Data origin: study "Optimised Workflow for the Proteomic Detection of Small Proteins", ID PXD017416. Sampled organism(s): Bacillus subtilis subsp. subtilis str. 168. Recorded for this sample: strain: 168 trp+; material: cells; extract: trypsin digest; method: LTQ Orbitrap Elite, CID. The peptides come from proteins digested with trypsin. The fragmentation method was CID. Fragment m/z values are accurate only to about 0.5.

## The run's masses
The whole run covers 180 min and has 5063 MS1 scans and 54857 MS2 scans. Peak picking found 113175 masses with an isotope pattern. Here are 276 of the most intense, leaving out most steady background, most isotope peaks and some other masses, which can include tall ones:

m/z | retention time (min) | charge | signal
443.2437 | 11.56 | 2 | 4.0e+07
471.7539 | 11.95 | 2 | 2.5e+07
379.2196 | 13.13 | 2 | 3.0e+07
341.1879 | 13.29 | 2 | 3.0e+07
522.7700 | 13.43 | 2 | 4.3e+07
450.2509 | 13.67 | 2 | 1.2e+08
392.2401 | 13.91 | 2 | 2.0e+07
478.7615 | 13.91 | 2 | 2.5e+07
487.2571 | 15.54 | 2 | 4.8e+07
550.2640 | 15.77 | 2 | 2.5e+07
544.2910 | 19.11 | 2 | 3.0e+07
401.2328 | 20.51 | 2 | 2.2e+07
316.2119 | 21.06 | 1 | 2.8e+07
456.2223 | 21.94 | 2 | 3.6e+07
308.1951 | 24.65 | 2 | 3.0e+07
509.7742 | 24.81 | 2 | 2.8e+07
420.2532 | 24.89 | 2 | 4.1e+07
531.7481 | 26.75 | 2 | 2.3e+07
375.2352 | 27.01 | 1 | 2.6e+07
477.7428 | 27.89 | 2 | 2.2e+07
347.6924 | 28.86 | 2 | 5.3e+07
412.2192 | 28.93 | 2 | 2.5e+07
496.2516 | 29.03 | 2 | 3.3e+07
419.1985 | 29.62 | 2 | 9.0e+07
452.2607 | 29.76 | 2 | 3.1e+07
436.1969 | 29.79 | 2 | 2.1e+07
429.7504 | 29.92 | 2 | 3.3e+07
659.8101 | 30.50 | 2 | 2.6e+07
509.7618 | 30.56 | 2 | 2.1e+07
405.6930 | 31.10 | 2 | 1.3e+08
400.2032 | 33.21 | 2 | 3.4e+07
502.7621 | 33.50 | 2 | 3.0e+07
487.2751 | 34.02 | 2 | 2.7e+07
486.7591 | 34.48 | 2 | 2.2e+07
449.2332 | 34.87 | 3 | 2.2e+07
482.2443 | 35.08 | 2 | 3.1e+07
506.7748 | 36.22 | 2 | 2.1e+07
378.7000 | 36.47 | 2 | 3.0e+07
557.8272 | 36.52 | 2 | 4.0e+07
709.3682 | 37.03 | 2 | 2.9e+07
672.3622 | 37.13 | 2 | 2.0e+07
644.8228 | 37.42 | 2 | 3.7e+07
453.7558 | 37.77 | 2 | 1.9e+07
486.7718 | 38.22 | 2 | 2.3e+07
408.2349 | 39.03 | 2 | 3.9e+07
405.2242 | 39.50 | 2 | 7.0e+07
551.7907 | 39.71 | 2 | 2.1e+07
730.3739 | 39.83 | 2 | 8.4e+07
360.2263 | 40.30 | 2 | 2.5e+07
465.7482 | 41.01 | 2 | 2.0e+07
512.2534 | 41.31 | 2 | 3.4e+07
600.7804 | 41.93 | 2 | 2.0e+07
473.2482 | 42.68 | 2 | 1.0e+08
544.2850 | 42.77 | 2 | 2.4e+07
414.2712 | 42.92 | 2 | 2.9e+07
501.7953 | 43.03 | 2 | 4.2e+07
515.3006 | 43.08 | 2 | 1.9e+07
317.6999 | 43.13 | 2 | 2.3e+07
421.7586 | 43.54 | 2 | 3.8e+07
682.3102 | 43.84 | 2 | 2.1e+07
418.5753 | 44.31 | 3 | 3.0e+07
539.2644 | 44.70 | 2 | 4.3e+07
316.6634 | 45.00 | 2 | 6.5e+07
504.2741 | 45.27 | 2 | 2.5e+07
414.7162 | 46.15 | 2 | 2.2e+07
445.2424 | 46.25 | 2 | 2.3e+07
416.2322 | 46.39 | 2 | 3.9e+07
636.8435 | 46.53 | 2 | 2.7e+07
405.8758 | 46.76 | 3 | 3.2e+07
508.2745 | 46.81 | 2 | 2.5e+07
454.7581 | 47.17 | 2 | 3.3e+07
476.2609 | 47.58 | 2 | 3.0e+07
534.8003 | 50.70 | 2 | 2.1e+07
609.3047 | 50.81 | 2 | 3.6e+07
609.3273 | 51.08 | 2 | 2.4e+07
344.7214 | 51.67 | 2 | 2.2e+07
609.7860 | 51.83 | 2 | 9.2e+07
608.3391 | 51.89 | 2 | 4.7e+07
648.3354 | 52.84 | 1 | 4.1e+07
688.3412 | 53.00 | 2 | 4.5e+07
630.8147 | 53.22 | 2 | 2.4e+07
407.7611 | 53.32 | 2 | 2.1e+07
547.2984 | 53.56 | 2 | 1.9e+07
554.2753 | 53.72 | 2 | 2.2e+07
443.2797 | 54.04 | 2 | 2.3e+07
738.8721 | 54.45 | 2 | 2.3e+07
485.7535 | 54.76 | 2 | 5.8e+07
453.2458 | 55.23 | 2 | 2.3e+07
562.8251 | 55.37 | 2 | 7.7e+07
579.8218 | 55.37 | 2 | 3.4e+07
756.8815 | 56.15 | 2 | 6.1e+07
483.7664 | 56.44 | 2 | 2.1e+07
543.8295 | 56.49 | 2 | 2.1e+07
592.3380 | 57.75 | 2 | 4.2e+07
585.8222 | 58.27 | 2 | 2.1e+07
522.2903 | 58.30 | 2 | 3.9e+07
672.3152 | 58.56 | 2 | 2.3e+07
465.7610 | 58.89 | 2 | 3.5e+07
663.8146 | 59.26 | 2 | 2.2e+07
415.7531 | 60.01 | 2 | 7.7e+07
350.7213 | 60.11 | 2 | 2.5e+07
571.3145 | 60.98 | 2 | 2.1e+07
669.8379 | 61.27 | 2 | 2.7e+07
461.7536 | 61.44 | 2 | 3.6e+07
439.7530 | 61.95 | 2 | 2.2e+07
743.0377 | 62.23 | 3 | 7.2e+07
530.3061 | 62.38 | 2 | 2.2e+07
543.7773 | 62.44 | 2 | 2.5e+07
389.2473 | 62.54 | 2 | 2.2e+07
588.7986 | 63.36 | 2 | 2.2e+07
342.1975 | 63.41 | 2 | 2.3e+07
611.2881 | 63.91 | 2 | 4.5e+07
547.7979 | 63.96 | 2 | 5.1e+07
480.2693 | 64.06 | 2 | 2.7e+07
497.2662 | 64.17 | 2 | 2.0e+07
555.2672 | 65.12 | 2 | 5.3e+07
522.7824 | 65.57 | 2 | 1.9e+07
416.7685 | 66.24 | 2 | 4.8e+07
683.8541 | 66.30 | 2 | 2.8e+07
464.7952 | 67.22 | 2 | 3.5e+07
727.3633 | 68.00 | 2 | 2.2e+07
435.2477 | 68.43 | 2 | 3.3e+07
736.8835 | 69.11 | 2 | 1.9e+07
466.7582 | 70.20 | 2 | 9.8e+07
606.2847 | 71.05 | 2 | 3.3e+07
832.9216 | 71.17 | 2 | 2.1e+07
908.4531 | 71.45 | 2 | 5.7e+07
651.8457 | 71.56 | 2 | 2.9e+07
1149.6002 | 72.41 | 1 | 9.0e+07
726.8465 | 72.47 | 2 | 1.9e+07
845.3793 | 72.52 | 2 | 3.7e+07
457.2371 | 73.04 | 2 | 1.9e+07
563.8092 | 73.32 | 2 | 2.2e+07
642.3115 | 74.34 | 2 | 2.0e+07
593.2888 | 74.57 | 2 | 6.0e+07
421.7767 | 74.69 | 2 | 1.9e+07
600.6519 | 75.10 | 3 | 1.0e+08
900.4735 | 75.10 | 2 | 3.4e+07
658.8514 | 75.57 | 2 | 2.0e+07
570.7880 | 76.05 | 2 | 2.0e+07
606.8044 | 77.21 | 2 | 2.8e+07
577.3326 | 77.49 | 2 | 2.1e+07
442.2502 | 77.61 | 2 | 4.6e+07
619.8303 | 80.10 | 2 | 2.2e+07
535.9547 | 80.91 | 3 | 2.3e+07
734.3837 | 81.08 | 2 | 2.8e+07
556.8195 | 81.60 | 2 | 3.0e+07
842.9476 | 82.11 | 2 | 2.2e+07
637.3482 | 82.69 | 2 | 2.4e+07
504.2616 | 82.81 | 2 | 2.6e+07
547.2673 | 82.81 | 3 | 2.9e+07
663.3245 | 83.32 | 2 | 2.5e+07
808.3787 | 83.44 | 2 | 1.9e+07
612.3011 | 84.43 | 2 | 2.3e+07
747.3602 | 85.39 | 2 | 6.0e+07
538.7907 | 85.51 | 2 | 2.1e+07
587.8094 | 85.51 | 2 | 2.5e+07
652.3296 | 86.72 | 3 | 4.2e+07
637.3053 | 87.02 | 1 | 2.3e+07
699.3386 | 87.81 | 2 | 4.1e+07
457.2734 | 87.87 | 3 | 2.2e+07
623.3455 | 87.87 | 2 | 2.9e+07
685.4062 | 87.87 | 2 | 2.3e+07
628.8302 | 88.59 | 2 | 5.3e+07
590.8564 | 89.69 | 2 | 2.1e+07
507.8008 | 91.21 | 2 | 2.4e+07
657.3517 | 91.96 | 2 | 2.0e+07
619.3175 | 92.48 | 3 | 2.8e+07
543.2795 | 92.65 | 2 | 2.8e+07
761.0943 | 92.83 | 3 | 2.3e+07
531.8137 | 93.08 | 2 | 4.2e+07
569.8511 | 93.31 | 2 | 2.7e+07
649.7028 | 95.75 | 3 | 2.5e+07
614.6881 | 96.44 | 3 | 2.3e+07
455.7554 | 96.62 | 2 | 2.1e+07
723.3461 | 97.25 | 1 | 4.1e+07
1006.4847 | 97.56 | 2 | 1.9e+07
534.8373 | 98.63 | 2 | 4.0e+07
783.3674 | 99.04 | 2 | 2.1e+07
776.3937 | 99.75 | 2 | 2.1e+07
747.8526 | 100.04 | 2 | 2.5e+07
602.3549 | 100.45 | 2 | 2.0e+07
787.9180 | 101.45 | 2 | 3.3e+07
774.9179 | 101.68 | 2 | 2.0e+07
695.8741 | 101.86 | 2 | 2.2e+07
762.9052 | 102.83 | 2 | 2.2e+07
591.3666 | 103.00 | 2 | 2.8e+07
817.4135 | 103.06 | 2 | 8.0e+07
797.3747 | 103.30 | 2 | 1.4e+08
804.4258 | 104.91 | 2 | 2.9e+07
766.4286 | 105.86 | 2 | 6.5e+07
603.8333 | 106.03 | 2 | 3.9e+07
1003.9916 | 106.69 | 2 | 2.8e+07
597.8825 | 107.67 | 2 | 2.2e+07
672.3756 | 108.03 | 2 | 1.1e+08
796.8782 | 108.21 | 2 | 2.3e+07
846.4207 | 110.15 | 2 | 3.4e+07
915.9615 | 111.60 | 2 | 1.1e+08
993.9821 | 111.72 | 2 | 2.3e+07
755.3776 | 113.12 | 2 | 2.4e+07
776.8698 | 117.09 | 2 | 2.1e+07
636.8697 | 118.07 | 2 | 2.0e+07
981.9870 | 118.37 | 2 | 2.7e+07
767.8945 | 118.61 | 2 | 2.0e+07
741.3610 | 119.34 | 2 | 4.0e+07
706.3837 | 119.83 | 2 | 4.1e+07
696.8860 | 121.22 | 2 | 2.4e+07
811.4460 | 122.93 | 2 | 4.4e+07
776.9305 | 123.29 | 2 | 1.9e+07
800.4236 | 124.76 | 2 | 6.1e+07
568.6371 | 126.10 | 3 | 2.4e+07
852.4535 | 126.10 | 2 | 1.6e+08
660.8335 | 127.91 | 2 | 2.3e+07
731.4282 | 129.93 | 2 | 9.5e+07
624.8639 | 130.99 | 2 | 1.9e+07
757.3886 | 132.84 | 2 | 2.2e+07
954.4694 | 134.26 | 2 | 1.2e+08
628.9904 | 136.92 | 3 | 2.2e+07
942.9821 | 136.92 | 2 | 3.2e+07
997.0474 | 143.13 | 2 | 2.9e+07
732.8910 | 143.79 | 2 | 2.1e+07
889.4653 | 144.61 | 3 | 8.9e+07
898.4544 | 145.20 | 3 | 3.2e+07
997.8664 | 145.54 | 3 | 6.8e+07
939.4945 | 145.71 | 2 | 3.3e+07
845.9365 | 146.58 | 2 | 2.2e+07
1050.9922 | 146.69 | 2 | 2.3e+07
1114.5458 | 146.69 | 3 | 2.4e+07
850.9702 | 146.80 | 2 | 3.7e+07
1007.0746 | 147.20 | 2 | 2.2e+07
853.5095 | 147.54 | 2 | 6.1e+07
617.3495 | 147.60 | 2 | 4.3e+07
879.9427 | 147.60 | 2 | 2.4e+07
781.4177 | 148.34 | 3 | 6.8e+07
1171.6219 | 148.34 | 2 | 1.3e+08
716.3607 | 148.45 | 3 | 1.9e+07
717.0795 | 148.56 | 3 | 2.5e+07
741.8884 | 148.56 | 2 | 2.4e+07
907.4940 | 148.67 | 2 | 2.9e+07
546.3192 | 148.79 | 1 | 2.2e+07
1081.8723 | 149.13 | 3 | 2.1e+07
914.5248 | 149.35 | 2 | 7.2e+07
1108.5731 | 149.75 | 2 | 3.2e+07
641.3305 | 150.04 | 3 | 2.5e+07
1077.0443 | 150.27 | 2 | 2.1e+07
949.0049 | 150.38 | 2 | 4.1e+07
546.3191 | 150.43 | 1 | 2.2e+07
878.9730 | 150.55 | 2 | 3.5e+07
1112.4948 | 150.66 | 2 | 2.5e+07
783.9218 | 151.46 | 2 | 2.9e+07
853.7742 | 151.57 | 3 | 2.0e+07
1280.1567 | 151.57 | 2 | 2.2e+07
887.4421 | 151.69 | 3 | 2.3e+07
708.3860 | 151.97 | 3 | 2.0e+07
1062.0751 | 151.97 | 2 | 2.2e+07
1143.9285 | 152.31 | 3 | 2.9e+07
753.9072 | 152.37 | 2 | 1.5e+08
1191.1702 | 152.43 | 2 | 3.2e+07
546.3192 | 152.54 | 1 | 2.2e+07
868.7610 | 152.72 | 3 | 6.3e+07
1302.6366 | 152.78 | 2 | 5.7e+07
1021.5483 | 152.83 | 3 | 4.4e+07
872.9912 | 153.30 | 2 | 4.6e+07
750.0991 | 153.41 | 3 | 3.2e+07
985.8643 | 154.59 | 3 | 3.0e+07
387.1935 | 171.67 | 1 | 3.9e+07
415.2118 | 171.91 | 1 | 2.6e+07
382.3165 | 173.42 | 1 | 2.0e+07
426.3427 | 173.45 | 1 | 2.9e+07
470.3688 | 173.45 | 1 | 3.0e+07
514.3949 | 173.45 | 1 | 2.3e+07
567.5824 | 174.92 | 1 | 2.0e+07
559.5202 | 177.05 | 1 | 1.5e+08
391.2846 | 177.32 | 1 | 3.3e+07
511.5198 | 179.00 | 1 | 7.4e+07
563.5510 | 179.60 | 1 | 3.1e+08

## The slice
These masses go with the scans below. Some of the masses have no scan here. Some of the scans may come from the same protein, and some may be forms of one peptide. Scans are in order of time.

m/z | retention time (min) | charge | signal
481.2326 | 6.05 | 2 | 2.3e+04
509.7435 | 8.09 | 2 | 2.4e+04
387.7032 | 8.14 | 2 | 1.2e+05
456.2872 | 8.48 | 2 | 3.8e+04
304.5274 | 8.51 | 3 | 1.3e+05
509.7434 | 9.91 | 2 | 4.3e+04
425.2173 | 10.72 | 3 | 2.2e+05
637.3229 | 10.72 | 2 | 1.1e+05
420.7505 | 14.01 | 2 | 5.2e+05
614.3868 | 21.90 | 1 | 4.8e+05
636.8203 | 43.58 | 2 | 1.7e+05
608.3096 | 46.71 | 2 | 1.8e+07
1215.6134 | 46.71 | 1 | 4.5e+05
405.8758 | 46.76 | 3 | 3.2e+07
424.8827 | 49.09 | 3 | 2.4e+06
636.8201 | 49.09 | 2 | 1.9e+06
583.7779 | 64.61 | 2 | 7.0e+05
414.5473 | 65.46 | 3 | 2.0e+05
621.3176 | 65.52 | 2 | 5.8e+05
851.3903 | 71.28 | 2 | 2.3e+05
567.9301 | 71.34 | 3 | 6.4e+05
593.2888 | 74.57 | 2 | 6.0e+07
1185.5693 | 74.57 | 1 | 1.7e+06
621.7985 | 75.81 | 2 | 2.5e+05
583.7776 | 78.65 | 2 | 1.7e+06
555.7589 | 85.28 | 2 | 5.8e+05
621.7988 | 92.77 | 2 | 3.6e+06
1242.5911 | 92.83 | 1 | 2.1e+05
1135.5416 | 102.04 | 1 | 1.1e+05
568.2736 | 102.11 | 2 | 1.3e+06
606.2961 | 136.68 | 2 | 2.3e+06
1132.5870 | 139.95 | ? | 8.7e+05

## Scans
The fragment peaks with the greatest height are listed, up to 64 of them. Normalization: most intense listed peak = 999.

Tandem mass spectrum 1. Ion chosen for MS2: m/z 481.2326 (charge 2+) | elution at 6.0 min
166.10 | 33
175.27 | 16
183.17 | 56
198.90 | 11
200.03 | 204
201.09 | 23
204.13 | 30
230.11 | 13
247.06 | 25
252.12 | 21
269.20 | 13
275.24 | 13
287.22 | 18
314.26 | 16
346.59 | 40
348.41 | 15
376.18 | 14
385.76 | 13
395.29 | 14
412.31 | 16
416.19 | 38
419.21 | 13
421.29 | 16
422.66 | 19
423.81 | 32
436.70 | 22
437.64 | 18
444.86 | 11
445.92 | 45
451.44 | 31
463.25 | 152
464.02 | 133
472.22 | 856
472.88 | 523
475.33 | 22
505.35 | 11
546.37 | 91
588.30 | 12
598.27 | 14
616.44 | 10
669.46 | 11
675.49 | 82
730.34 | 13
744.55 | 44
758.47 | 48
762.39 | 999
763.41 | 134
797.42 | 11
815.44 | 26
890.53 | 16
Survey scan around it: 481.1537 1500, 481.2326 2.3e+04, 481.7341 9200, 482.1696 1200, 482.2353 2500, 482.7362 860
Peak annotations: 204.13 -> y2 +GK | 475.33 -> y5 +EAA | 546.37 -> y6 +A | 675.49 -> y7 +E | 762.39 -> y8 +S | 445.92 -> y9^2+ +Q | 200.03 -> b2 +AQ | 416.19 -> b4 +SE | 758.47 -> b8 | 815.44 -> b9 +G | 744.55 -> y8-H2O | 183.17 -> b2-NH3 | 472.22 -> p-H2O^2+ | 763.41 -> y8 13C
First choice: AQSEAEAAGK (99%)

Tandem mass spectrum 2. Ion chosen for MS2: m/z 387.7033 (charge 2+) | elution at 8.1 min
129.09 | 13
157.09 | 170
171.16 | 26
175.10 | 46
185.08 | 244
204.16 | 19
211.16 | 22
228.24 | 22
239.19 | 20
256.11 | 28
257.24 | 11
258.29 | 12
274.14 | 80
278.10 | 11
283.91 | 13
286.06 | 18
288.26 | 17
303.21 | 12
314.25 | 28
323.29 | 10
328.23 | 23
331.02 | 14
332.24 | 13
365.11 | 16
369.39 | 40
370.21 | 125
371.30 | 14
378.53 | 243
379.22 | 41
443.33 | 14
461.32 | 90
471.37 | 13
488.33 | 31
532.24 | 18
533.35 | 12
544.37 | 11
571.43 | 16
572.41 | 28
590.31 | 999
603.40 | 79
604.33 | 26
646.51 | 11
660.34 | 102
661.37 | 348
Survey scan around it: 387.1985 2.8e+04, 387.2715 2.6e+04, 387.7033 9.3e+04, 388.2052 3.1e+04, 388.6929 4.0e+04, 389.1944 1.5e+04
Peak annotations: 461.32 -> y4 | 590.31 -> y5 +E | 661.37 -> y6 +A | 185.08 -> b2 +IA | 572.41 -> y5-H2O | 157.09 -> a2 | 378.53 -> p-H2O^2+
First choice: IAEEQGK (99%)

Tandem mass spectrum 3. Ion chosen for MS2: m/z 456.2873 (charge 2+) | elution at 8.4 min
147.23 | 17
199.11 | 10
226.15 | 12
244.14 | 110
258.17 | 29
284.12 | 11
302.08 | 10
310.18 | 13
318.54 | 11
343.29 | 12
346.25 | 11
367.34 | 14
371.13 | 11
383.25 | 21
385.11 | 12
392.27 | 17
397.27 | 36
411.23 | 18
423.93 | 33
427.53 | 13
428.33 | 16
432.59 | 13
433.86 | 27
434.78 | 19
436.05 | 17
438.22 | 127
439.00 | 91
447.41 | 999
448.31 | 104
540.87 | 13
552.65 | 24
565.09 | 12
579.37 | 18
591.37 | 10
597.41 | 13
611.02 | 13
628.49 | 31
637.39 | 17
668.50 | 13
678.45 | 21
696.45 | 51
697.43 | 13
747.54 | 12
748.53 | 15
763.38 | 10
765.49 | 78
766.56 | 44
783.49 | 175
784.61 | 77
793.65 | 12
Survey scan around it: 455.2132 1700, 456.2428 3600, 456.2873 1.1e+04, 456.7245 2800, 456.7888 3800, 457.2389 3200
Peak annotations: 383.25 -> y3 +VHK | 696.45 -> y6 +VTL | 783.49 -> y7 +S | 628.49 -> b6 | 678.45 -> y6-H2O | 447.41 -> p-H2O^2+ | 697.43 -> y6 13C | 784.61 -> y7 13C
First choice: KSVTLVHK (99%)

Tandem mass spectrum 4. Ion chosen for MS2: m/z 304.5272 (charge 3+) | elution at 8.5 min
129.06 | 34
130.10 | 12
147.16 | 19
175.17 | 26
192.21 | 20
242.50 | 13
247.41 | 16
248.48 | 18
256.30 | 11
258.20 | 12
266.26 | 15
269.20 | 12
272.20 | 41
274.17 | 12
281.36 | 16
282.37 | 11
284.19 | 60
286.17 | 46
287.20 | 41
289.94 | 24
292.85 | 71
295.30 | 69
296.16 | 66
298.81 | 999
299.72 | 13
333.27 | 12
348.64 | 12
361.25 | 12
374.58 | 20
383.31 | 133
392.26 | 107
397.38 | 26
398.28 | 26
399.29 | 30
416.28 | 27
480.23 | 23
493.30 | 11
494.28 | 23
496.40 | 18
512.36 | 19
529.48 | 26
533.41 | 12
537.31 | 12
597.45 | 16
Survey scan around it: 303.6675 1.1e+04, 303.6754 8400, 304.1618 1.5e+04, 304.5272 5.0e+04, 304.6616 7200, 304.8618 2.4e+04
Peak annotations: 284.19 -> y2 +HK | 383.31 -> y3 +V | 392.26 -> y7^2+ | 416.28 -> b4 | 529.48 -> b5 +L | 399.29 -> b4-NH3 | 298.81 -> p-H2O^3+
First choice: KSVTLVHK (99%)

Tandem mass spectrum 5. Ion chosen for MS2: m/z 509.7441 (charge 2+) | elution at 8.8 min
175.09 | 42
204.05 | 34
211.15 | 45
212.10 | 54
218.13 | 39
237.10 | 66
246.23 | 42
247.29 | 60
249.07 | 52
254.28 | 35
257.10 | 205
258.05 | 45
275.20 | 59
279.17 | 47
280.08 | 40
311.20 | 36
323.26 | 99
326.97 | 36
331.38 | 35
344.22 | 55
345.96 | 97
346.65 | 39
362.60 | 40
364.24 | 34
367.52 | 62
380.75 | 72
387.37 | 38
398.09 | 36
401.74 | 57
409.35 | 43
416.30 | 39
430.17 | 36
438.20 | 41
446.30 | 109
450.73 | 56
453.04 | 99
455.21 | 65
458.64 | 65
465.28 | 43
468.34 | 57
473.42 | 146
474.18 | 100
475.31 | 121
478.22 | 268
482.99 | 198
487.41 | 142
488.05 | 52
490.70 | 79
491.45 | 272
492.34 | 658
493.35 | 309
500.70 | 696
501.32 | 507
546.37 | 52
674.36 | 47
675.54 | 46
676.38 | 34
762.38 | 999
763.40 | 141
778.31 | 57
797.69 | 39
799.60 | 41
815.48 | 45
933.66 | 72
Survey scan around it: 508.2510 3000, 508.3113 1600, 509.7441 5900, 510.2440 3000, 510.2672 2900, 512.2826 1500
Relative to scan 1, the neutral mass is about 57.02 Da heavier. Shared peaks include scan 1's y5, y6 and y8. Shifted by that mass: scan 1's b2 to 257.10, b8 to 815.48.
Peak annotations: 275.20 -> y3 +AGK | 475.31 -> y5 +EA | 546.37 -> y6 +A | 762.38 -> y8 +SE | 257.10 -> b2 +(+57.02)-AQ | 344.22 -> b3 +S | 815.48 -> b8 | 455.21 -> b4-H2O | 500.70 -> p-H2O^2+ | 763.40 -> y8 13C
First choice: (+57.02)-AQSEAEAAGK (65%)

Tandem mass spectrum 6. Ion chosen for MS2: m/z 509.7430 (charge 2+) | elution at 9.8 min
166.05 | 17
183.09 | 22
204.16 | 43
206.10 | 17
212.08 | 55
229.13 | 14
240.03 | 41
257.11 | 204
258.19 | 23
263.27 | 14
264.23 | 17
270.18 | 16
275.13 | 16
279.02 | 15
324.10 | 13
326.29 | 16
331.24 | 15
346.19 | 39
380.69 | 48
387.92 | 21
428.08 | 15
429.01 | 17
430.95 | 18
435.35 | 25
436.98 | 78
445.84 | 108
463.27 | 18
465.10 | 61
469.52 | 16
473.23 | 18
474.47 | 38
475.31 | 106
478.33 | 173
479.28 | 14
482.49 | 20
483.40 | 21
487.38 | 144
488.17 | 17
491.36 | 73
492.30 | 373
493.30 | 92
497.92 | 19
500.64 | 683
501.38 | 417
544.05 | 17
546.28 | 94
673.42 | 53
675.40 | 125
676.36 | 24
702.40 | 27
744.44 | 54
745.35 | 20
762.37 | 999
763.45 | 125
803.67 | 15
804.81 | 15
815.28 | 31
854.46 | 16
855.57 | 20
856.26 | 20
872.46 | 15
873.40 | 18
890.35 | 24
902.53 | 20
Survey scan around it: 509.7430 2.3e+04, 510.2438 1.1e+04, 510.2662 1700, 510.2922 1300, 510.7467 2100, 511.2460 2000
Relative to scan 1, this peptide measures about 57.02 Da heavier. Shared peaks include that scan's y2, y5, y6, y7, y8 and y9^2+. Moved by the same mass: scan 1's b2 to 257.11, b8 to 815.28.
Peak annotations: 204.16 -> y2 +GK | 346.19 -> y4 +AA | 475.31 -> y5 +E | 546.28 -> y6 +A | 675.40 -> y7 +E | 762.37 -> y8 +S | 890.35 -> y9 +Q | 445.84 -> y9^2+ | 257.11 -> b2 +(+57.02)-AQ | 673.42 -> b6 | 815.28 -> b8 +AA | 240.03 -> b2-NH3 | 500.64 -> p-H2O^2+ | 676.36 -> y7 13C | 763.45 -> y8 13C
First choice: (+57.02)-AQSEAEAAGK (70%)

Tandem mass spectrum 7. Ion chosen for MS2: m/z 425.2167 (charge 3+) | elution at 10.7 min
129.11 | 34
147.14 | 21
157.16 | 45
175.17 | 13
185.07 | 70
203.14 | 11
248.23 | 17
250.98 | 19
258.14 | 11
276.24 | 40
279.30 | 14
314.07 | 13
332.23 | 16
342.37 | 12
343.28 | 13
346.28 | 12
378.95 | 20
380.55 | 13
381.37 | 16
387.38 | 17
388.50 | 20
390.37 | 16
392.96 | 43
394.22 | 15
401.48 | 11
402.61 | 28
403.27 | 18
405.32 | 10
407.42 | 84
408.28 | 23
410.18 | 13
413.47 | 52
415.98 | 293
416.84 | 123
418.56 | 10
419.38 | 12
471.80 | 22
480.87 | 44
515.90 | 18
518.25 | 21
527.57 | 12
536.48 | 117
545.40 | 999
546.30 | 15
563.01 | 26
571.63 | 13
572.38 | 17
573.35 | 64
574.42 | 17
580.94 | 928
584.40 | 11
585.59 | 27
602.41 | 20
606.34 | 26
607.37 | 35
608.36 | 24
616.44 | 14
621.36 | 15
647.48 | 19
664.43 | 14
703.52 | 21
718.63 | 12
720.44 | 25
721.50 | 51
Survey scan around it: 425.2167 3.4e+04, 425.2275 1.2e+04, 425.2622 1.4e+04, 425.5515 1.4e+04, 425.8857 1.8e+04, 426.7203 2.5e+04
Peak annotations: 147.14 -> y1 +K | 518.25 -> y5 | 703.52 -> y7 +GK | 415.98 -> y8^2+ +Q | 480.87 -> y9^2+ +E | 545.40 -> y10^2+ +E | 580.94 -> y11^2+ +A | 185.07 -> b2 +IA | 378.95 -> b7^2+ | 129.11 -> y1-H2O | 407.42 -> y8-H2O^2+ | 536.48 -> y10-H2O^2+ | 157.16 -> a2
First choice: IAEEQGKDAANK (99%)

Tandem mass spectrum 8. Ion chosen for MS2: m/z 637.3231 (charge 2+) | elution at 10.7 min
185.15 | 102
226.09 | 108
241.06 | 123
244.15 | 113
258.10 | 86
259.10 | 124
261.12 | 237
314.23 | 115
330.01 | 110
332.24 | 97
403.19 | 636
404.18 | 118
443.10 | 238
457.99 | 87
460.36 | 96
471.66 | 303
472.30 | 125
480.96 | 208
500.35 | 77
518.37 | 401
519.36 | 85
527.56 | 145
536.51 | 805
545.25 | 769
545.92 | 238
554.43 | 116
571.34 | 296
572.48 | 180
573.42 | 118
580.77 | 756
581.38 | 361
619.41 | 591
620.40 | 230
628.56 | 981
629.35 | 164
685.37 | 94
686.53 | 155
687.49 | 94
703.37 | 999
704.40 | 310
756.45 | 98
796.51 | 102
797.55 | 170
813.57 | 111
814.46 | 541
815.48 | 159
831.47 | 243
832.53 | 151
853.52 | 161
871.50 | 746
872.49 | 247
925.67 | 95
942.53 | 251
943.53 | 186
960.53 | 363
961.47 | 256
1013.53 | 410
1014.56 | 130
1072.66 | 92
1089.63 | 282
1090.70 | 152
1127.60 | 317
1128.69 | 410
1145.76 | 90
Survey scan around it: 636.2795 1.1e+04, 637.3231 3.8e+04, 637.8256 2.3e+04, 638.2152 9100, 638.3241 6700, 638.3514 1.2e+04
Same neutral mass as scan 7, in a different charge state and at about the same time. The peaks in common include that scan's b2, y5, y7, y9^2+, y10^2+ and y11^2+.
Peak annotations: 261.12 -> y2 +NK | 332.24 -> y3 +A | 403.19 -> y4 +A | 518.37 -> y5 +D | 703.37 -> y7 +GK | 831.47 -> y8 +Q | 960.53 -> y9 +E | 480.96 -> y9^2+ | 1089.63 -> y10 +E | 545.25 -> y10^2+ | 580.77 -> y11^2+ +A | 185.15 -> b2 +IA | 314.23 -> b3 +E | 571.34 -> b5 +EQ | 756.45 -> b7 +GK | 871.50 -> b8 +D | 942.53 -> b9 +A | 1013.53 -> b10 +A | 1127.60 -> b11 +N | 244.15 -> y2-NH3 | 500.35 -> y5-H2O | 853.52 -> b8-H2O | 628.56 -> p-H2O^2+ | 404.18 -> y4 13C | 519.36 -> y5 13C | 704.40 -> y7 13C | 832.53 -> y8 13C | 872.49 -> b8 13C | 961.47 -> y9 13C | 1014.56 -> b10 13C | 1090.70 -> y10 13C
First choice: IAEEQGKDAANK (99%)

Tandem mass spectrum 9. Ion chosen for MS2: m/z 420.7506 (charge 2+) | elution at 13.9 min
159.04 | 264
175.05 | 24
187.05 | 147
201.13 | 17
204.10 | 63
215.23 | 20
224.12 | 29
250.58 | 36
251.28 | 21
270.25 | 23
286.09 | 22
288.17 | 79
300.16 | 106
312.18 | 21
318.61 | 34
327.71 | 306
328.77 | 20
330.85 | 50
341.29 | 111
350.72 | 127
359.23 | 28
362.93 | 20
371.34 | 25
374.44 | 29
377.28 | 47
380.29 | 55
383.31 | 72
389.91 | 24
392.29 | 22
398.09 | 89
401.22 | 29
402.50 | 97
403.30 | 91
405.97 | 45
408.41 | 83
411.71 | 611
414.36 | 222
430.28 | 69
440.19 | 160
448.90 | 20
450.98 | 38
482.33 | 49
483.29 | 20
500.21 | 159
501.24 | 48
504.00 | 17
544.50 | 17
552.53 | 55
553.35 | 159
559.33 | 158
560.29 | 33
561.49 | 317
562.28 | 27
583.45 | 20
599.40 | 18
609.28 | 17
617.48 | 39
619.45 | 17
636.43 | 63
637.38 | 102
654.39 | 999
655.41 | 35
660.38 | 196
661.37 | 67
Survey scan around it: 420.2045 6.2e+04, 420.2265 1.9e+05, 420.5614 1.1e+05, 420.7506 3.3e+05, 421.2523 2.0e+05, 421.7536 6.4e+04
Peak annotations: 341.29 -> y2 +H(+57.02)K | 440.19 -> y3 +V | 553.35 -> y4 +L | 654.39 -> y5 +T | 327.71 -> y5^2+ | 187.05 -> b2 +SV | 288.17 -> b3 +T | 401.22 -> b4 +L | 500.21 -> b5 +V | 636.43 -> y5-H2O | 637.38 -> y5-NH3 | 270.25 -> b3-H2O | 383.31 -> b4-H2O | 482.33 -> b5-H2O | 159.04 -> a2 | 411.71 -> p-H2O^2+ | 483.29 -> b5-H2O 13C | 501.24 -> b5 13C | 655.41 -> y5 13C
First choice: SVTLVH(+57.02)K (40%) or SVTLVHK(+57.02) (35%)
Too few site-determining ions to place the modification firmly.

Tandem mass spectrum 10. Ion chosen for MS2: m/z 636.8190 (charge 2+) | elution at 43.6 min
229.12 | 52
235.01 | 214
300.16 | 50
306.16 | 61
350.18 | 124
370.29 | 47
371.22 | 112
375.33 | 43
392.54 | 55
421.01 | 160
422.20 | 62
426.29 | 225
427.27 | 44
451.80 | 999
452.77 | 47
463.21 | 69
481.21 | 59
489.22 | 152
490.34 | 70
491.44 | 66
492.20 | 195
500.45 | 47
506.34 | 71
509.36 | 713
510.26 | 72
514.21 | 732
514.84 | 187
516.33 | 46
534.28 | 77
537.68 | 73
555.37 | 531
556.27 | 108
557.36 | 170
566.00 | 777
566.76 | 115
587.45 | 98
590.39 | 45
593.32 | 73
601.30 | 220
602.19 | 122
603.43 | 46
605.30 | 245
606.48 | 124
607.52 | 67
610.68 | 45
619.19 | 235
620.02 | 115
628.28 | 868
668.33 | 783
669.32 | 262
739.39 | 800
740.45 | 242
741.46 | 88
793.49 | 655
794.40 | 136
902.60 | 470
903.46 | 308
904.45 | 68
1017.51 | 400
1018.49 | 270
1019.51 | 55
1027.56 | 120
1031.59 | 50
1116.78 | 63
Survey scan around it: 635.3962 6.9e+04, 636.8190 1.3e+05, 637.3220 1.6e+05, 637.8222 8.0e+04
Peak annotations: 426.29 -> y3 +H(+57.02)GR | 555.37 -> y4 +E | 668.33 -> y5 +I | 739.39 -> y6 +A | 370.29 -> y6^2+ | 902.60 -> y7 +Y | 451.80 -> y7^2+ | 1017.51 -> y8 +D | 509.36 -> y8^2+ | 566.00 -> y9^2+ +I | 601.30 -> y10^2+ +A | 371.22 -> b4 | 534.28 -> b5 +Y | 605.30 -> b6 +A | 516.33 -> b5-H2O | 506.34 -> a5 | 628.28 -> p-H2O^2+ | 427.27 -> y3 13C | 556.27 -> y4 13C | 606.48 -> b6 13C | 669.32 -> y5 13C | 740.45 -> y6 13C | 903.46 -> y7 13C | 1018.49 -> y8 13C
First choice: AAIDYAIEH(+57.02)GR (65%) or AAIDYAIE(+57.02)HGR (5%)
Too few site-determining ions to place the modification firmly.

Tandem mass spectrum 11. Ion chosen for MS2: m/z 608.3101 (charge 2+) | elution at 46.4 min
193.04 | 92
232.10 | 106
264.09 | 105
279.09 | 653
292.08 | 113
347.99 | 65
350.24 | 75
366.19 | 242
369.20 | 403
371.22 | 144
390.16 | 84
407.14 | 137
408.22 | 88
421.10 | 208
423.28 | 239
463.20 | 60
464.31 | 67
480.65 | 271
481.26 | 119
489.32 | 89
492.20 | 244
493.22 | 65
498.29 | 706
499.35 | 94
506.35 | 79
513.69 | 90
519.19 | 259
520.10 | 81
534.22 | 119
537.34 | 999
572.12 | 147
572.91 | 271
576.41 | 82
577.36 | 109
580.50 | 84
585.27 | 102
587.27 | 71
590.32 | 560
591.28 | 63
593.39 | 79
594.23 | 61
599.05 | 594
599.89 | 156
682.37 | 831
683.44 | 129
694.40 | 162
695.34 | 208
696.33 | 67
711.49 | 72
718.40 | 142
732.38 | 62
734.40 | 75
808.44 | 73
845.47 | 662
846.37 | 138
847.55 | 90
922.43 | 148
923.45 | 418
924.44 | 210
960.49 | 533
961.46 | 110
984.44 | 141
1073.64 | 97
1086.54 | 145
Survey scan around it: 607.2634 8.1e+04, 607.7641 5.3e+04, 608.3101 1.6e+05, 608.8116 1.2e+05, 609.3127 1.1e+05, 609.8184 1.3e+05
Peak annotations: 232.10 -> y2 +GR | 369.20 -> y3 +H | 498.29 -> y4 +E | 682.37 -> y6 +AI | 845.47 -> y7 +Y | 423.28 -> y7^2+ | 960.49 -> y8 +D | 1073.64 -> y9 +I | 537.34 -> y9^2+ | 572.91 -> y10^2+ +A | 371.22 -> b4 | 534.22 -> b5 +Y | 718.40 -> b7 +AI | 984.44 -> b9 +EH | 593.39 -> y5-H2O | 587.27 -> b6-H2O | 506.35 -> a5 | 577.36 -> a6 | 599.05 -> p-H2O^2+ | 499.35 -> y4 13C | 683.44 -> y6 13C | 846.37 -> y7 13C | 961.46 -> y8 13C
First choice: AAIDYAIEHGR (99%)

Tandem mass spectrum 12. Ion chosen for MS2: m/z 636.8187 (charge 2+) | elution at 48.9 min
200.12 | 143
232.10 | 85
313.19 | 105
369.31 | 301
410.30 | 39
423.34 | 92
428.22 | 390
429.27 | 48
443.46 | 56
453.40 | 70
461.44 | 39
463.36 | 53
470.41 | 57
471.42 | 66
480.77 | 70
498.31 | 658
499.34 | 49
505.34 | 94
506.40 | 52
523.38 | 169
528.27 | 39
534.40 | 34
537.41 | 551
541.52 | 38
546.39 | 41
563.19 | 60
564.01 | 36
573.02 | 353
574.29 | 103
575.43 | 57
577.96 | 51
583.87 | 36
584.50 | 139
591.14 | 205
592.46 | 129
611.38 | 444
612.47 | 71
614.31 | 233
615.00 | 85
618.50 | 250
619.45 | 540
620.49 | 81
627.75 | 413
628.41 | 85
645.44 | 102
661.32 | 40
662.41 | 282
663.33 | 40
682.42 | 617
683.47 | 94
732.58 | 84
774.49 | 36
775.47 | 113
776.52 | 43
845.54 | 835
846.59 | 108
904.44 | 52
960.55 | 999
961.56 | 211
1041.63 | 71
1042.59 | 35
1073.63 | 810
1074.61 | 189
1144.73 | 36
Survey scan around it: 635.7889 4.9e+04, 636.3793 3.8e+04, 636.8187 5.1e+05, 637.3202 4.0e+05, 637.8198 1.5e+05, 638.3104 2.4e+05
Relative to scan 11, this peptide measures about 57.02 Da heavier. Shared peaks include that scan's y4, y6, y7, y7^2+, y8, y9, y9^2+ and y10^2+. Moved by the same mass: that scan's b4 to 428.22, b7 to 775.47, b9 to 1041.63.
Peak annotations: 232.10 -> y2 +GR | 369.31 -> y3 +H | 498.31 -> y4 +E | 611.38 -> y5 +I | 682.42 -> y6 +A | 845.54 -> y7 +Y | 423.34 -> y7^2+ | 960.55 -> y8 +D | 480.77 -> y8^2+ | 1073.63 -> y9 +I | 537.41 -> y9^2+ | 1144.73 -> y10 +A | 573.02 -> y10^2+ | 200.12 -> b2 +(+57.02)-AA | 313.19 -> b3 +I | 428.22 -> b4 +D | 662.41 -> b6 +YA | 775.47 -> b7 +I | 904.44 -> b8 +E | 1041.63 -> b9 +H | 410.30 -> b4-H2O | 627.75 -> p-H2O^2+ | 429.27 -> b4 13C | 499.34 -> y4 13C | 612.47 -> y5 13C | 663.33 -> b6 13C | 683.47 -> y6 13C | 776.52 -> b7 13C | 846.59 -> y7 13C | 961.56 -> y8 13C | 1042.59 -> b9 13C | 1074.61 -> y9 13C
First choice: (+57.02)-AAIDYAIEHGR (80%)

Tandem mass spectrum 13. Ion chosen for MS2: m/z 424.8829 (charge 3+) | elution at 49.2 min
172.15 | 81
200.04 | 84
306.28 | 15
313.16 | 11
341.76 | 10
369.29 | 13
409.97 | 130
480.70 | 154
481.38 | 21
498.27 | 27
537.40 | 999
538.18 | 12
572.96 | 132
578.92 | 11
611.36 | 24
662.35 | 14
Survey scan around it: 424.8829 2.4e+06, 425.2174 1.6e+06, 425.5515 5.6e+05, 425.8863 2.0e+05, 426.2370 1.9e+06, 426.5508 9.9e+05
Against scan 11, this peptide measures about 57.02 Da heavier. Recurring here: scan 11's y4, y9^2+ and y10^2+.
Peak annotations: 498.27 -> y4 | 611.36 -> y5 +I | 480.70 -> y8^2+ +DYA | 537.40 -> y9^2+ +I | 572.96 -> y10^2+ +A | 200.04 -> b2 +(+57.02)-AA | 662.35 -> b6 | 172.15 -> a2
First choice: (+57.02)-AAIDYAIEHGR (70%)

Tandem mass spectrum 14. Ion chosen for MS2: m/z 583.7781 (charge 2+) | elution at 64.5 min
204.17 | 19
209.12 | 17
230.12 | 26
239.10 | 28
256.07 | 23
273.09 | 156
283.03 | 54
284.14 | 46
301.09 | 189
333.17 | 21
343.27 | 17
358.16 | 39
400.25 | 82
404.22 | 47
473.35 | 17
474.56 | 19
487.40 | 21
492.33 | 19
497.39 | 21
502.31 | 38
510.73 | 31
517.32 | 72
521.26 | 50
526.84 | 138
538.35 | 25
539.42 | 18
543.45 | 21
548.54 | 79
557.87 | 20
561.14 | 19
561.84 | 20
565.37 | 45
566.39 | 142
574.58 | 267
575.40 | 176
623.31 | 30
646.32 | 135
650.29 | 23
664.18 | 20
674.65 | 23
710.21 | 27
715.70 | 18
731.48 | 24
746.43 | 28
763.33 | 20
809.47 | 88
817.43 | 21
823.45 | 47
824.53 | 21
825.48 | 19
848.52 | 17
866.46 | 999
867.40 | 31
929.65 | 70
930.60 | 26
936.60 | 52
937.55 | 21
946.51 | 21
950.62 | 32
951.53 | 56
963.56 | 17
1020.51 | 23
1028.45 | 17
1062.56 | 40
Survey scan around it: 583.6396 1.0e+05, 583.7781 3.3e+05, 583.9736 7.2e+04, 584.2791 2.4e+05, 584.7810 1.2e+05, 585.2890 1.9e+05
Peak annotations: 333.17 -> y2 +E(+57.02)K | 404.22 -> y3 +A | 517.32 -> y4 +L | 646.32 -> y5 +E | 809.47 -> y6 +Y | 866.46 -> y7 +G | 526.84 -> y8^2+ +W | 301.09 -> b2 +NW | 358.16 -> b3 +G | 521.26 -> b4 +Y | 650.29 -> b5 +E | 763.33 -> b6 +L | 1020.51 -> b8 +AE(+57.02) | 817.43 -> b7-NH3 | 273.09 -> a2 | 574.58 -> p-H2O^2+ | 867.40 -> y7 13C
First choice: NWGYELAE(+57.02)K (60%) or NWGYELAEK(+57.02) (15%)
Too few site-determining ions to place the modification firmly.

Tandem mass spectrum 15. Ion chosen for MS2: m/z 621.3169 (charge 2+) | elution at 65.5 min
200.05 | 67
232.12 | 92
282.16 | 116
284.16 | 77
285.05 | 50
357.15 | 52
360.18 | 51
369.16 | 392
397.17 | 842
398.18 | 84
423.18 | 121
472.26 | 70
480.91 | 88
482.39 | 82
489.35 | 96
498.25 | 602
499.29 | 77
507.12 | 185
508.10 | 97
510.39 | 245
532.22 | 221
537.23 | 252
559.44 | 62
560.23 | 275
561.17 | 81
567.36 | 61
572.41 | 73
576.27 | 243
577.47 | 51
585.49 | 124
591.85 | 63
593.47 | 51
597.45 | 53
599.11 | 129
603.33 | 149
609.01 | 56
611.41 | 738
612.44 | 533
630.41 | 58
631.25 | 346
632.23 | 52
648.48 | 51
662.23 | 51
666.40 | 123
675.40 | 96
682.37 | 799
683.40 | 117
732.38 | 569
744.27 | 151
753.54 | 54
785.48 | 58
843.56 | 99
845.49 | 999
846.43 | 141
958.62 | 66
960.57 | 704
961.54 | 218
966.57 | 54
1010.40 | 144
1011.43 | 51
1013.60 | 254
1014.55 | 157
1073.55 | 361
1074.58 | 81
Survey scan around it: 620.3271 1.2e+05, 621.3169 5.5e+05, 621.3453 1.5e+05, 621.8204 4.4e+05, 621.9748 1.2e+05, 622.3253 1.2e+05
Against scan 11, the neutral mass is about 26.01 Da heavier. Shared peaks include scan 11's y3, y4, y6, y7, y7^2+, y8, y9 and y9^2+. Shifted by that mass: scan 11's b4 to 397.17, b5 to 560.23, b7 to 744.27, b9 to 1010.40.
Peak annotations: 232.12 -> y2 +GR | 369.16 -> y3 +H | 498.25 -> y4 +E | 611.41 -> y5 +I | 682.37 -> y6 +A | 845.49 -> y7 +Y | 423.18 -> y7^2+ | 960.57 -> y8 +D | 480.91 -> y8^2+ | 1073.55 -> y9 +I | 537.23 -> y9^2+ | 282.16 -> b3 +(+26.02)-AAI | 397.17 -> b4 +D | 560.23 -> b5 +Y | 631.25 -> b6 +A | 744.27 -> b7 +I | 1010.40 -> b9 +EH | 532.22 -> a5 | 603.33 -> a6 | 398.18 -> b4 13C | 499.29 -> y4 13C | 561.17 -> b5 13C | 632.23 -> b6 13C | 683.40 -> y6 13C | 846.43 -> y7 13C | 961.54 -> y8 13C | 1011.43 -> b9 13C | 1074.58 -> y9 13C
First choice: (+26.02)-AAIDYAIEHGR (90%)

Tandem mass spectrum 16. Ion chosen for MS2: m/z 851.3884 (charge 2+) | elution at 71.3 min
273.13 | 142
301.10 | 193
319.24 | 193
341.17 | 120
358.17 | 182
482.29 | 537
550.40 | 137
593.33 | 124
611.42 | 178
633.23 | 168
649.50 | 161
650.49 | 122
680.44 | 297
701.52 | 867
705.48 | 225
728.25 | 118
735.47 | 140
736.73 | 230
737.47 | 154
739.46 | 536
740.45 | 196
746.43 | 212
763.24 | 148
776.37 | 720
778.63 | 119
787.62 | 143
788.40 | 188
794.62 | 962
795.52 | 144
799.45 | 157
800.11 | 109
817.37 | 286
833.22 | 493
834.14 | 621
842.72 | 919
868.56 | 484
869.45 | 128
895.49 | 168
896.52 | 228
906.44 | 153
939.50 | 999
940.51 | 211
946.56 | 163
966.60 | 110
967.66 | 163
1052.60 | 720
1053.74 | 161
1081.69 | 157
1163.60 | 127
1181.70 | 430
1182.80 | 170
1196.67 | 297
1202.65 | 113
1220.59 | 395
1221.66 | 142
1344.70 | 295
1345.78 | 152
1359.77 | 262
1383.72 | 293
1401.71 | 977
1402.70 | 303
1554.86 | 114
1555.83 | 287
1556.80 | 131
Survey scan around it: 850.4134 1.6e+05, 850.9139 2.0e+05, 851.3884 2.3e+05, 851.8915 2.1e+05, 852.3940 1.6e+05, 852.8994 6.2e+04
Peak annotations: 319.24 -> y3 +GDK | 482.29 -> y4 +Y | 611.42 -> y5 +E | 739.46 -> y6 +K | 868.56 -> y7 +E | 939.50 -> y8 +A | 1052.60 -> y9 +L | 1181.70 -> y10 +E | 1344.70 -> y11 +Y | 1401.71 -> y12 +G | 701.52 -> y12^2+ | 794.62 -> y13^2+ +W | 301.10 -> b2 +NW | 358.17 -> b3 +G | 1220.59 -> b10 | 1383.72 -> b11 +Y | 1555.83 -> b13 +GD | 778.63 -> b13^2+ | 593.33 -> y5-H2O | 1163.60 -> y10-H2O | 341.17 -> b3-NH3 | 633.23 -> b5-NH3 | 746.43 -> b6-NH3 | 817.37 -> b7-NH3 | 946.56 -> b8-NH3 | 1202.65 -> b10-H2O | 273.13 -> a2 | 735.47 -> a6 | 842.72 -> p-H2O^2+ | 740.45 -> y6 13C | 869.45 -> y7 13C | 940.51 -> y8 13C | 1053.74 -> y9 13C | 1182.80 -> y10 13C | 1221.66 -> b10 13C | 1345.78 -> y11 13C | 1402.70 -> y12 13C | 1556.80 -> b13 13C
First choice: NWGYELAEKEYGDK (99%)

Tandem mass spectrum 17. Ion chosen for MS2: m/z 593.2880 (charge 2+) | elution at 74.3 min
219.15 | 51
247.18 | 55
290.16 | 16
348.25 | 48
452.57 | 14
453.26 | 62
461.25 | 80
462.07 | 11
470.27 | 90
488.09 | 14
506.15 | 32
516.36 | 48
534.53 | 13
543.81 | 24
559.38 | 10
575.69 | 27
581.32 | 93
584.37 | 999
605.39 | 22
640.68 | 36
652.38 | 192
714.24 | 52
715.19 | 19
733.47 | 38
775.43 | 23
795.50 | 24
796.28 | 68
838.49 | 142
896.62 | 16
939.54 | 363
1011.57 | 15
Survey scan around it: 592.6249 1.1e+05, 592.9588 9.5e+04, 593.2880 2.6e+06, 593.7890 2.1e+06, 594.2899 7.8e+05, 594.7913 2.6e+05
Peak annotations: 290.16 -> y2 +DR | 453.26 -> y3 +Y | 581.32 -> y4 +Q | 652.38 -> y5 +A | 838.49 -> y6 +W | 939.54 -> y7 +T | 470.27 -> y7^2+ | 543.81 -> y8^2+ +F | 247.18 -> b2 +VF | 348.25 -> b3 +T | 605.39 -> b5 +WA | 733.47 -> b6 +Q | 1011.57 -> b8 +YD | 461.25 -> y7-H2O^2+ | 516.36 -> b4-H2O | 219.15 -> a2 | 584.37 -> p-H2O^2+
First choice: VFTWAQYDR (99%)

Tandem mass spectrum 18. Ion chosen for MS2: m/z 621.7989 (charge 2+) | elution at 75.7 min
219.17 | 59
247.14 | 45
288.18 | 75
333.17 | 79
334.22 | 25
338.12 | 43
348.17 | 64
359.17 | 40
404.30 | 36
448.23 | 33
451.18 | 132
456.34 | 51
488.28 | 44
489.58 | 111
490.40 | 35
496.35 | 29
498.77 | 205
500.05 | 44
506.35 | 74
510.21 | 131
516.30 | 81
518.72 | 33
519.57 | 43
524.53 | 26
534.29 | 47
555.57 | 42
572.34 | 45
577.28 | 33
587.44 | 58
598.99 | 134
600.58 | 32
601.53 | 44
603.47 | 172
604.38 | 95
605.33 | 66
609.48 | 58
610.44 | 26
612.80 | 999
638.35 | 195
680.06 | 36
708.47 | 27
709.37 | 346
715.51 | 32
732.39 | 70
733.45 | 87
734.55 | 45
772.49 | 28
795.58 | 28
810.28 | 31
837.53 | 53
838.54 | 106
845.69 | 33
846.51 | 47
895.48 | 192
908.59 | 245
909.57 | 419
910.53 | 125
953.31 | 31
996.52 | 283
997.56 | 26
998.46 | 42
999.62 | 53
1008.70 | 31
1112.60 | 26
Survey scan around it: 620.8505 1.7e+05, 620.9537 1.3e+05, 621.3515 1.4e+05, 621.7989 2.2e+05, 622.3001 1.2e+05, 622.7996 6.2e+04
Relative to scan 17, this peptide measures about 57.02 Da heavier. Recurring here: scan 17's b2, b3, b5 and b6. Shifted by that mass: that scan's y3 to 510.21, y4 to 638.35, y5 to 709.37, y6 to 895.48, y7 to 996.52.
Peak annotations: 510.21 -> y3 +YD(+57.02)R | 638.35 -> y4 +Q | 709.37 -> y5 +A | 895.48 -> y6 +W | 448.23 -> y6^2+ | 996.52 -> y7 +T | 498.77 -> y7^2+ | 572.34 -> y8^2+ +F | 247.14 -> b2 +VF | 348.17 -> b3 +T | 534.29 -> b4 +W | 605.33 -> b5 +A | 733.45 -> b6 +Q | 516.30 -> b4-H2O | 587.44 -> b5-H2O | 219.17 -> a2 | 506.35 -> a4 | 612.80 -> p-H2O^2+ | 734.55 -> b6 13C | 997.56 -> y7 13C
First choice: VFTWAQYD(+57.02)R (65%)

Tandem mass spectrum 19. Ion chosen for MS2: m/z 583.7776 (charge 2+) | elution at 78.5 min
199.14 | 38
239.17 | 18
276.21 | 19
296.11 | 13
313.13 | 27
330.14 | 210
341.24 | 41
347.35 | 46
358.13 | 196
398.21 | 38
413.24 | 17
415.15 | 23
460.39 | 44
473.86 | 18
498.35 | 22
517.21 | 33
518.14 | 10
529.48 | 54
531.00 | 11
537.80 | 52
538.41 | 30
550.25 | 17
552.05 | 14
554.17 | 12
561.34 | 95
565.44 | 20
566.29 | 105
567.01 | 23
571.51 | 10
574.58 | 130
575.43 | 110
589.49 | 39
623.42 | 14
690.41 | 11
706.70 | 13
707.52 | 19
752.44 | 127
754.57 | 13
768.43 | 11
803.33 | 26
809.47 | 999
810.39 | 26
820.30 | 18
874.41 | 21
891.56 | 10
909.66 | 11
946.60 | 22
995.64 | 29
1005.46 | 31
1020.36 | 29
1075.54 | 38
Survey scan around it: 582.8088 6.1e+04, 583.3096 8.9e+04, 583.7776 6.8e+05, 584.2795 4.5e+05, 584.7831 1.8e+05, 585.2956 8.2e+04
Peak annotations: 347.35 -> y3 +AEK | 460.39 -> y4 +L | 589.49 -> y5 +E | 752.44 -> y6 +Y | 809.47 -> y7 +G | 995.64 -> y8 +W | 498.35 -> y8^2+ | 358.13 -> b2 +(+57.02)-NW | 415.15 -> b3 +G | 1020.36 -> b8 | 341.24 -> b2-NH3 | 398.21 -> b3-NH3 | 561.34 -> b4-NH3 | 803.33 -> b6-NH3 | 874.41 -> b7-NH3 | 330.14 -> a2 | 574.58 -> p-H2O^2+ | 810.39 -> y7 13C
First choice: (+57.02)-NWGYELAEK (60%)

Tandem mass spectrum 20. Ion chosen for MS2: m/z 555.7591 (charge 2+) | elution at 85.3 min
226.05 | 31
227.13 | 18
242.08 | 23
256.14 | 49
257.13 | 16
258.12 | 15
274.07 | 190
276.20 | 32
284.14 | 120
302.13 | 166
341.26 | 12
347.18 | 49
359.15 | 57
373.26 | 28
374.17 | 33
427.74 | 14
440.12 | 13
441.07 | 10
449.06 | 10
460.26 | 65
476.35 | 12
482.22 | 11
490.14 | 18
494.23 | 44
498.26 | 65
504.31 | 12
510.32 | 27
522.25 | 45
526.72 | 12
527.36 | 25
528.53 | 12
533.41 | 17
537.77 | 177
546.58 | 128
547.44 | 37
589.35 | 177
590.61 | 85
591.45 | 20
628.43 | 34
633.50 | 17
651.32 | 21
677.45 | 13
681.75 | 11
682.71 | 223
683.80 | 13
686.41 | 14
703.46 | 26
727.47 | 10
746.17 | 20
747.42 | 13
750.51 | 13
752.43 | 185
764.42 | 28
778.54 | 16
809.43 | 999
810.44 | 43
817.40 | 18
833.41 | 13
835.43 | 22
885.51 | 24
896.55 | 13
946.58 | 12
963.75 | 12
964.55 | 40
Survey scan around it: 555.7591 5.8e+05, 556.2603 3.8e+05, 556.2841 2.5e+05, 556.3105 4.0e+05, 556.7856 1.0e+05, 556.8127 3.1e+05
Peak annotations: 276.20 -> y2 +EK | 347.18 -> y3 +A | 460.26 -> y4 +L | 589.35 -> y5 +E | 752.43 -> y6 +Y | 809.43 -> y7 +G | 498.26 -> y8^2+ +W | 302.13 -> b2 +N(+0.98)W | 359.15 -> b3 +G | 522.25 -> b4 +Y | 651.32 -> b5 +E | 764.42 -> b6 +L | 835.43 -> b7 +A | 964.55 -> b8 +E | 284.14 -> b2-H2O | 274.07 -> a2 | 494.23 -> a4 | 546.58 -> p-H2O^2+ | 810.44 -> y7 13C
First choice: N(+0.98)WGYELAEK (99%)

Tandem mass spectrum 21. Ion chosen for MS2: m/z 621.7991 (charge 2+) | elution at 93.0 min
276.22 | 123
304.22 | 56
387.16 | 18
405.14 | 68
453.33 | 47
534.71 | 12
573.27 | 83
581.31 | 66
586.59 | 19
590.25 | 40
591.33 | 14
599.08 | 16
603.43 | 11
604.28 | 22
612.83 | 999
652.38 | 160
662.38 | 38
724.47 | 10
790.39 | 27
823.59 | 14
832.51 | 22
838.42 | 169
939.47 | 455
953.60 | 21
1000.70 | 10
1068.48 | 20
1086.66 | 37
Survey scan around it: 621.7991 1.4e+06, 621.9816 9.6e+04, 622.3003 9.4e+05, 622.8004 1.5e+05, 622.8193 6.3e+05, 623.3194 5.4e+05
Compared with scan 17, the neutral mass is about 57.02 Da heavier. Shared peaks include scan 17's y3, y4, y5, y6 and y7. Moved by the same mass: that scan's b2 to 304.22, b3 to 405.14, b5 to 662.38, b6 to 790.39.
Peak annotations: 453.33 -> y3 +YDR | 581.31 -> y4 +Q | 652.38 -> y5 +A | 838.42 -> y6 +W | 939.47 -> y7 +T | 1086.66 -> y8 +F | 304.22 -> b2 +(+57.02)-VF | 405.14 -> b3 +T | 591.33 -> b4 +W | 662.38 -> b5 +A | 790.39 -> b6 +Q | 953.60 -> b7 +Y | 573.27 -> b4-H2O | 276.22 -> a2 | 612.83 -> p-H2O^2+
First choice: (+57.02)-VFTWAQYDR (85%)

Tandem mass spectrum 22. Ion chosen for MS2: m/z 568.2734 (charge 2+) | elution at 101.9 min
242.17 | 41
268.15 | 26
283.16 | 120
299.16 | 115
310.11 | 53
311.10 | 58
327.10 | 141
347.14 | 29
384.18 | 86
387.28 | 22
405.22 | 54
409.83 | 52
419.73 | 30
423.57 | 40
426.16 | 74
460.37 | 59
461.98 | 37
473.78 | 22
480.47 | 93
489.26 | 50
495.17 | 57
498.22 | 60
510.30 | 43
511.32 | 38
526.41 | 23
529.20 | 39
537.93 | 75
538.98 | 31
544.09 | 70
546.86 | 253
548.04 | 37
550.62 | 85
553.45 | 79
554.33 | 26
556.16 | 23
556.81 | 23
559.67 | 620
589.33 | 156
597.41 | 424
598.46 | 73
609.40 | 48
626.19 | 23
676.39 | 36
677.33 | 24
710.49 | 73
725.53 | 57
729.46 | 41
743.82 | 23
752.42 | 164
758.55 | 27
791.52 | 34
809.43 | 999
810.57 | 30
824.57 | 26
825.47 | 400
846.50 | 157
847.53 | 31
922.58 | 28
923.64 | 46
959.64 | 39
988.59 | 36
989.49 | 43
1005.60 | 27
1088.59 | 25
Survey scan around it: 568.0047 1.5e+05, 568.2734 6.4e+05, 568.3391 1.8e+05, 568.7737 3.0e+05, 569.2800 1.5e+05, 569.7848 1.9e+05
Against scan 20, this peptide measures about 25.03 Da heavier. Recurring here: that scan's y3, y4, y5, y6, y7 and y8^2+. Moved by the same mass: scan 20's b2 to 327.10, b3 to 384.18, b5 to 676.39, b8 to 989.49.
Peak annotations: 347.14 -> y3 +AEK | 460.37 -> y4 +L | 589.33 -> y5 +E | 752.42 -> y6 +Y | 809.43 -> y7 +G | 405.22 -> y7^2+ | 498.22 -> y8^2+ +W | 327.10 -> b2 +(+26.02)-NW | 384.18 -> b3 +G | 676.39 -> b5 +YE | 989.49 -> b8 +LAE | 310.11 -> b2-NH3 | 529.20 -> b4-H2O | 299.16 -> a2 | 559.67 -> p-H2O^2+ | 810.57 -> y7 13C
First choice: (+26.02)-NWGYELAEK (85%)

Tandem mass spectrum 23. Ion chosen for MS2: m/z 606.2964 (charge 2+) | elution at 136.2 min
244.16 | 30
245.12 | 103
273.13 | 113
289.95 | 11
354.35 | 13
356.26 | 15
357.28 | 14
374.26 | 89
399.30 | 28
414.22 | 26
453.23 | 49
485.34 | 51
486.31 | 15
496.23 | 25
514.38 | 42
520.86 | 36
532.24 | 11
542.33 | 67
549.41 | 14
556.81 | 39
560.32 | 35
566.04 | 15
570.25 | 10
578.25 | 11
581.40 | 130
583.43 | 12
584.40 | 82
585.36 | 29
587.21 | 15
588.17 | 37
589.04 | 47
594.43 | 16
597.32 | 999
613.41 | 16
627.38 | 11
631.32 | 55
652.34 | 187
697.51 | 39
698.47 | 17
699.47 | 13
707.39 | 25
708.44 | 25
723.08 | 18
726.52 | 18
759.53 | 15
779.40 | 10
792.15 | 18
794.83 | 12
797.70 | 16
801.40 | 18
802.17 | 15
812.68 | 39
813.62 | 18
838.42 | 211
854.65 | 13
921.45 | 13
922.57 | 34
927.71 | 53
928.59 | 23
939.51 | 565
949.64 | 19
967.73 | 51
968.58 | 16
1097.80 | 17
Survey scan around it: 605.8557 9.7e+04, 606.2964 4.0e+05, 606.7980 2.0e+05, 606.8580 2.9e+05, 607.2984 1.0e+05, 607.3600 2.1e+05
Relative to scan 17, this peptide measures about 26.02 Da heavier. The peaks in common include that scan's y3, y4, y5, y6 and y7. Shifted by that mass: that scan's b3 to 374.26, b5 to 631.32.
Peak annotations: 453.23 -> y3 +YDR | 581.40 -> y4 +Q | 652.34 -> y5 +A | 838.42 -> y6 +W | 939.51 -> y7 +T | 374.26 -> b3 +(+26.02)-VFT | 560.32 -> b4 +W | 631.32 -> b5 +A | 922.57 -> b7 +QY | 542.33 -> b4-H2O | 245.12 -> a2 | 273.13 -> b2 or y2-NH3 | 597.32 -> p-H2O^2+
First choice: (+26.02)-VFTWAQYDR (65%)

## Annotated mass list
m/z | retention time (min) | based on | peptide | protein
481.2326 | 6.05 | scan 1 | AQSEAEAAGK | icd
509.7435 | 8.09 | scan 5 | (+57.02)-AQSEAEAAGK (uncertain) | icd, if the peptide is right
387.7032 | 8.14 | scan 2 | IAEEQGK | icd
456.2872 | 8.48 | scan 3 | KSVTLVHK | icd
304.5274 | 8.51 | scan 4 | KSVTLVHK | icd
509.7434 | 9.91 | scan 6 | (+57.02)-AQSEAEAAGK (uncertain) | icd, if the peptide is right
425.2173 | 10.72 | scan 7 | IAEEQGKDAANK | icd
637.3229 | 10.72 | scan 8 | IAEEQGKDAANK | icd
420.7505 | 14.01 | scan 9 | SVTLVH(+57.02)K (only a guess) | icd, if the peptide is right
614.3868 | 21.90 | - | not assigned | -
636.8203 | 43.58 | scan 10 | AAIDYAIEH(+57.02)GR (uncertain) | icd, if the peptide is right
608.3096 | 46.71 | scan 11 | AAIDYAIEHGR | icd
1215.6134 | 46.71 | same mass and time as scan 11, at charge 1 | AAIDYAIEHGR | icd
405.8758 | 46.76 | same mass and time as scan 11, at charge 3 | AAIDYAIEHGR | icd
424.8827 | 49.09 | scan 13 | (+57.02)-AAIDYAIEHGR (uncertain) | icd, if the peptide is right
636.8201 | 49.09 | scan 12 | (+57.02)-AAIDYAIEHGR (uncertain) | icd, if the peptide is right
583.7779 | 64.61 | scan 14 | NWGYELAE(+57.02)K (uncertain) | icd, if the peptide is right
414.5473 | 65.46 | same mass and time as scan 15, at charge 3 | (+26.02)-AAIDYAIEHGR | icd
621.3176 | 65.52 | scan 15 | (+26.02)-AAIDYAIEHGR | icd
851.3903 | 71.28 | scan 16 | NWGYELAEKEYGDK | icd
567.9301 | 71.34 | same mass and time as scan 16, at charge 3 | NWGYELAEKEYGDK | icd
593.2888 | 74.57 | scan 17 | VFTWAQYDR | icd
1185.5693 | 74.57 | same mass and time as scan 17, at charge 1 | VFTWAQYDR | icd
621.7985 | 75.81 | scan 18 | VFTWAQYD(+57.02)R (uncertain) | icd, if the peptide is right
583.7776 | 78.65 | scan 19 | (+57.02)-NWGYELAEK (uncertain) | icd, if the peptide is right
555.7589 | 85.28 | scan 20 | N(+0.98)WGYELAEK | icd
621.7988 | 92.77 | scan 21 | (+57.02)-VFTWAQYDR | icd
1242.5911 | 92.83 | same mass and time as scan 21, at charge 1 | (+57.02)-VFTWAQYDR | icd
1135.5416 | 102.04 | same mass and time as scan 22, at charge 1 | (+26.02)-NWGYELAEK | icd
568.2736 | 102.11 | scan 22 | (+26.02)-NWGYELAEK | icd
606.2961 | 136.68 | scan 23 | (+26.02)-VFTWAQYDR (uncertain) | icd, if the peptide is right
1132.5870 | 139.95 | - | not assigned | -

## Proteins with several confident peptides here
- Scans 1, 2, 3, 4, 7, 8, 11, 15, 16, 17, 20, 21 and 22: 8 peptides of Isocitrate dehydrogenase [NADP] (icd, P39126). These scans cover residues 203-221 and 234-278 of its 423 residues. Scans 5, 6, 9, 10, 12, 13, 14, 18, 19 and 23 may belong here too.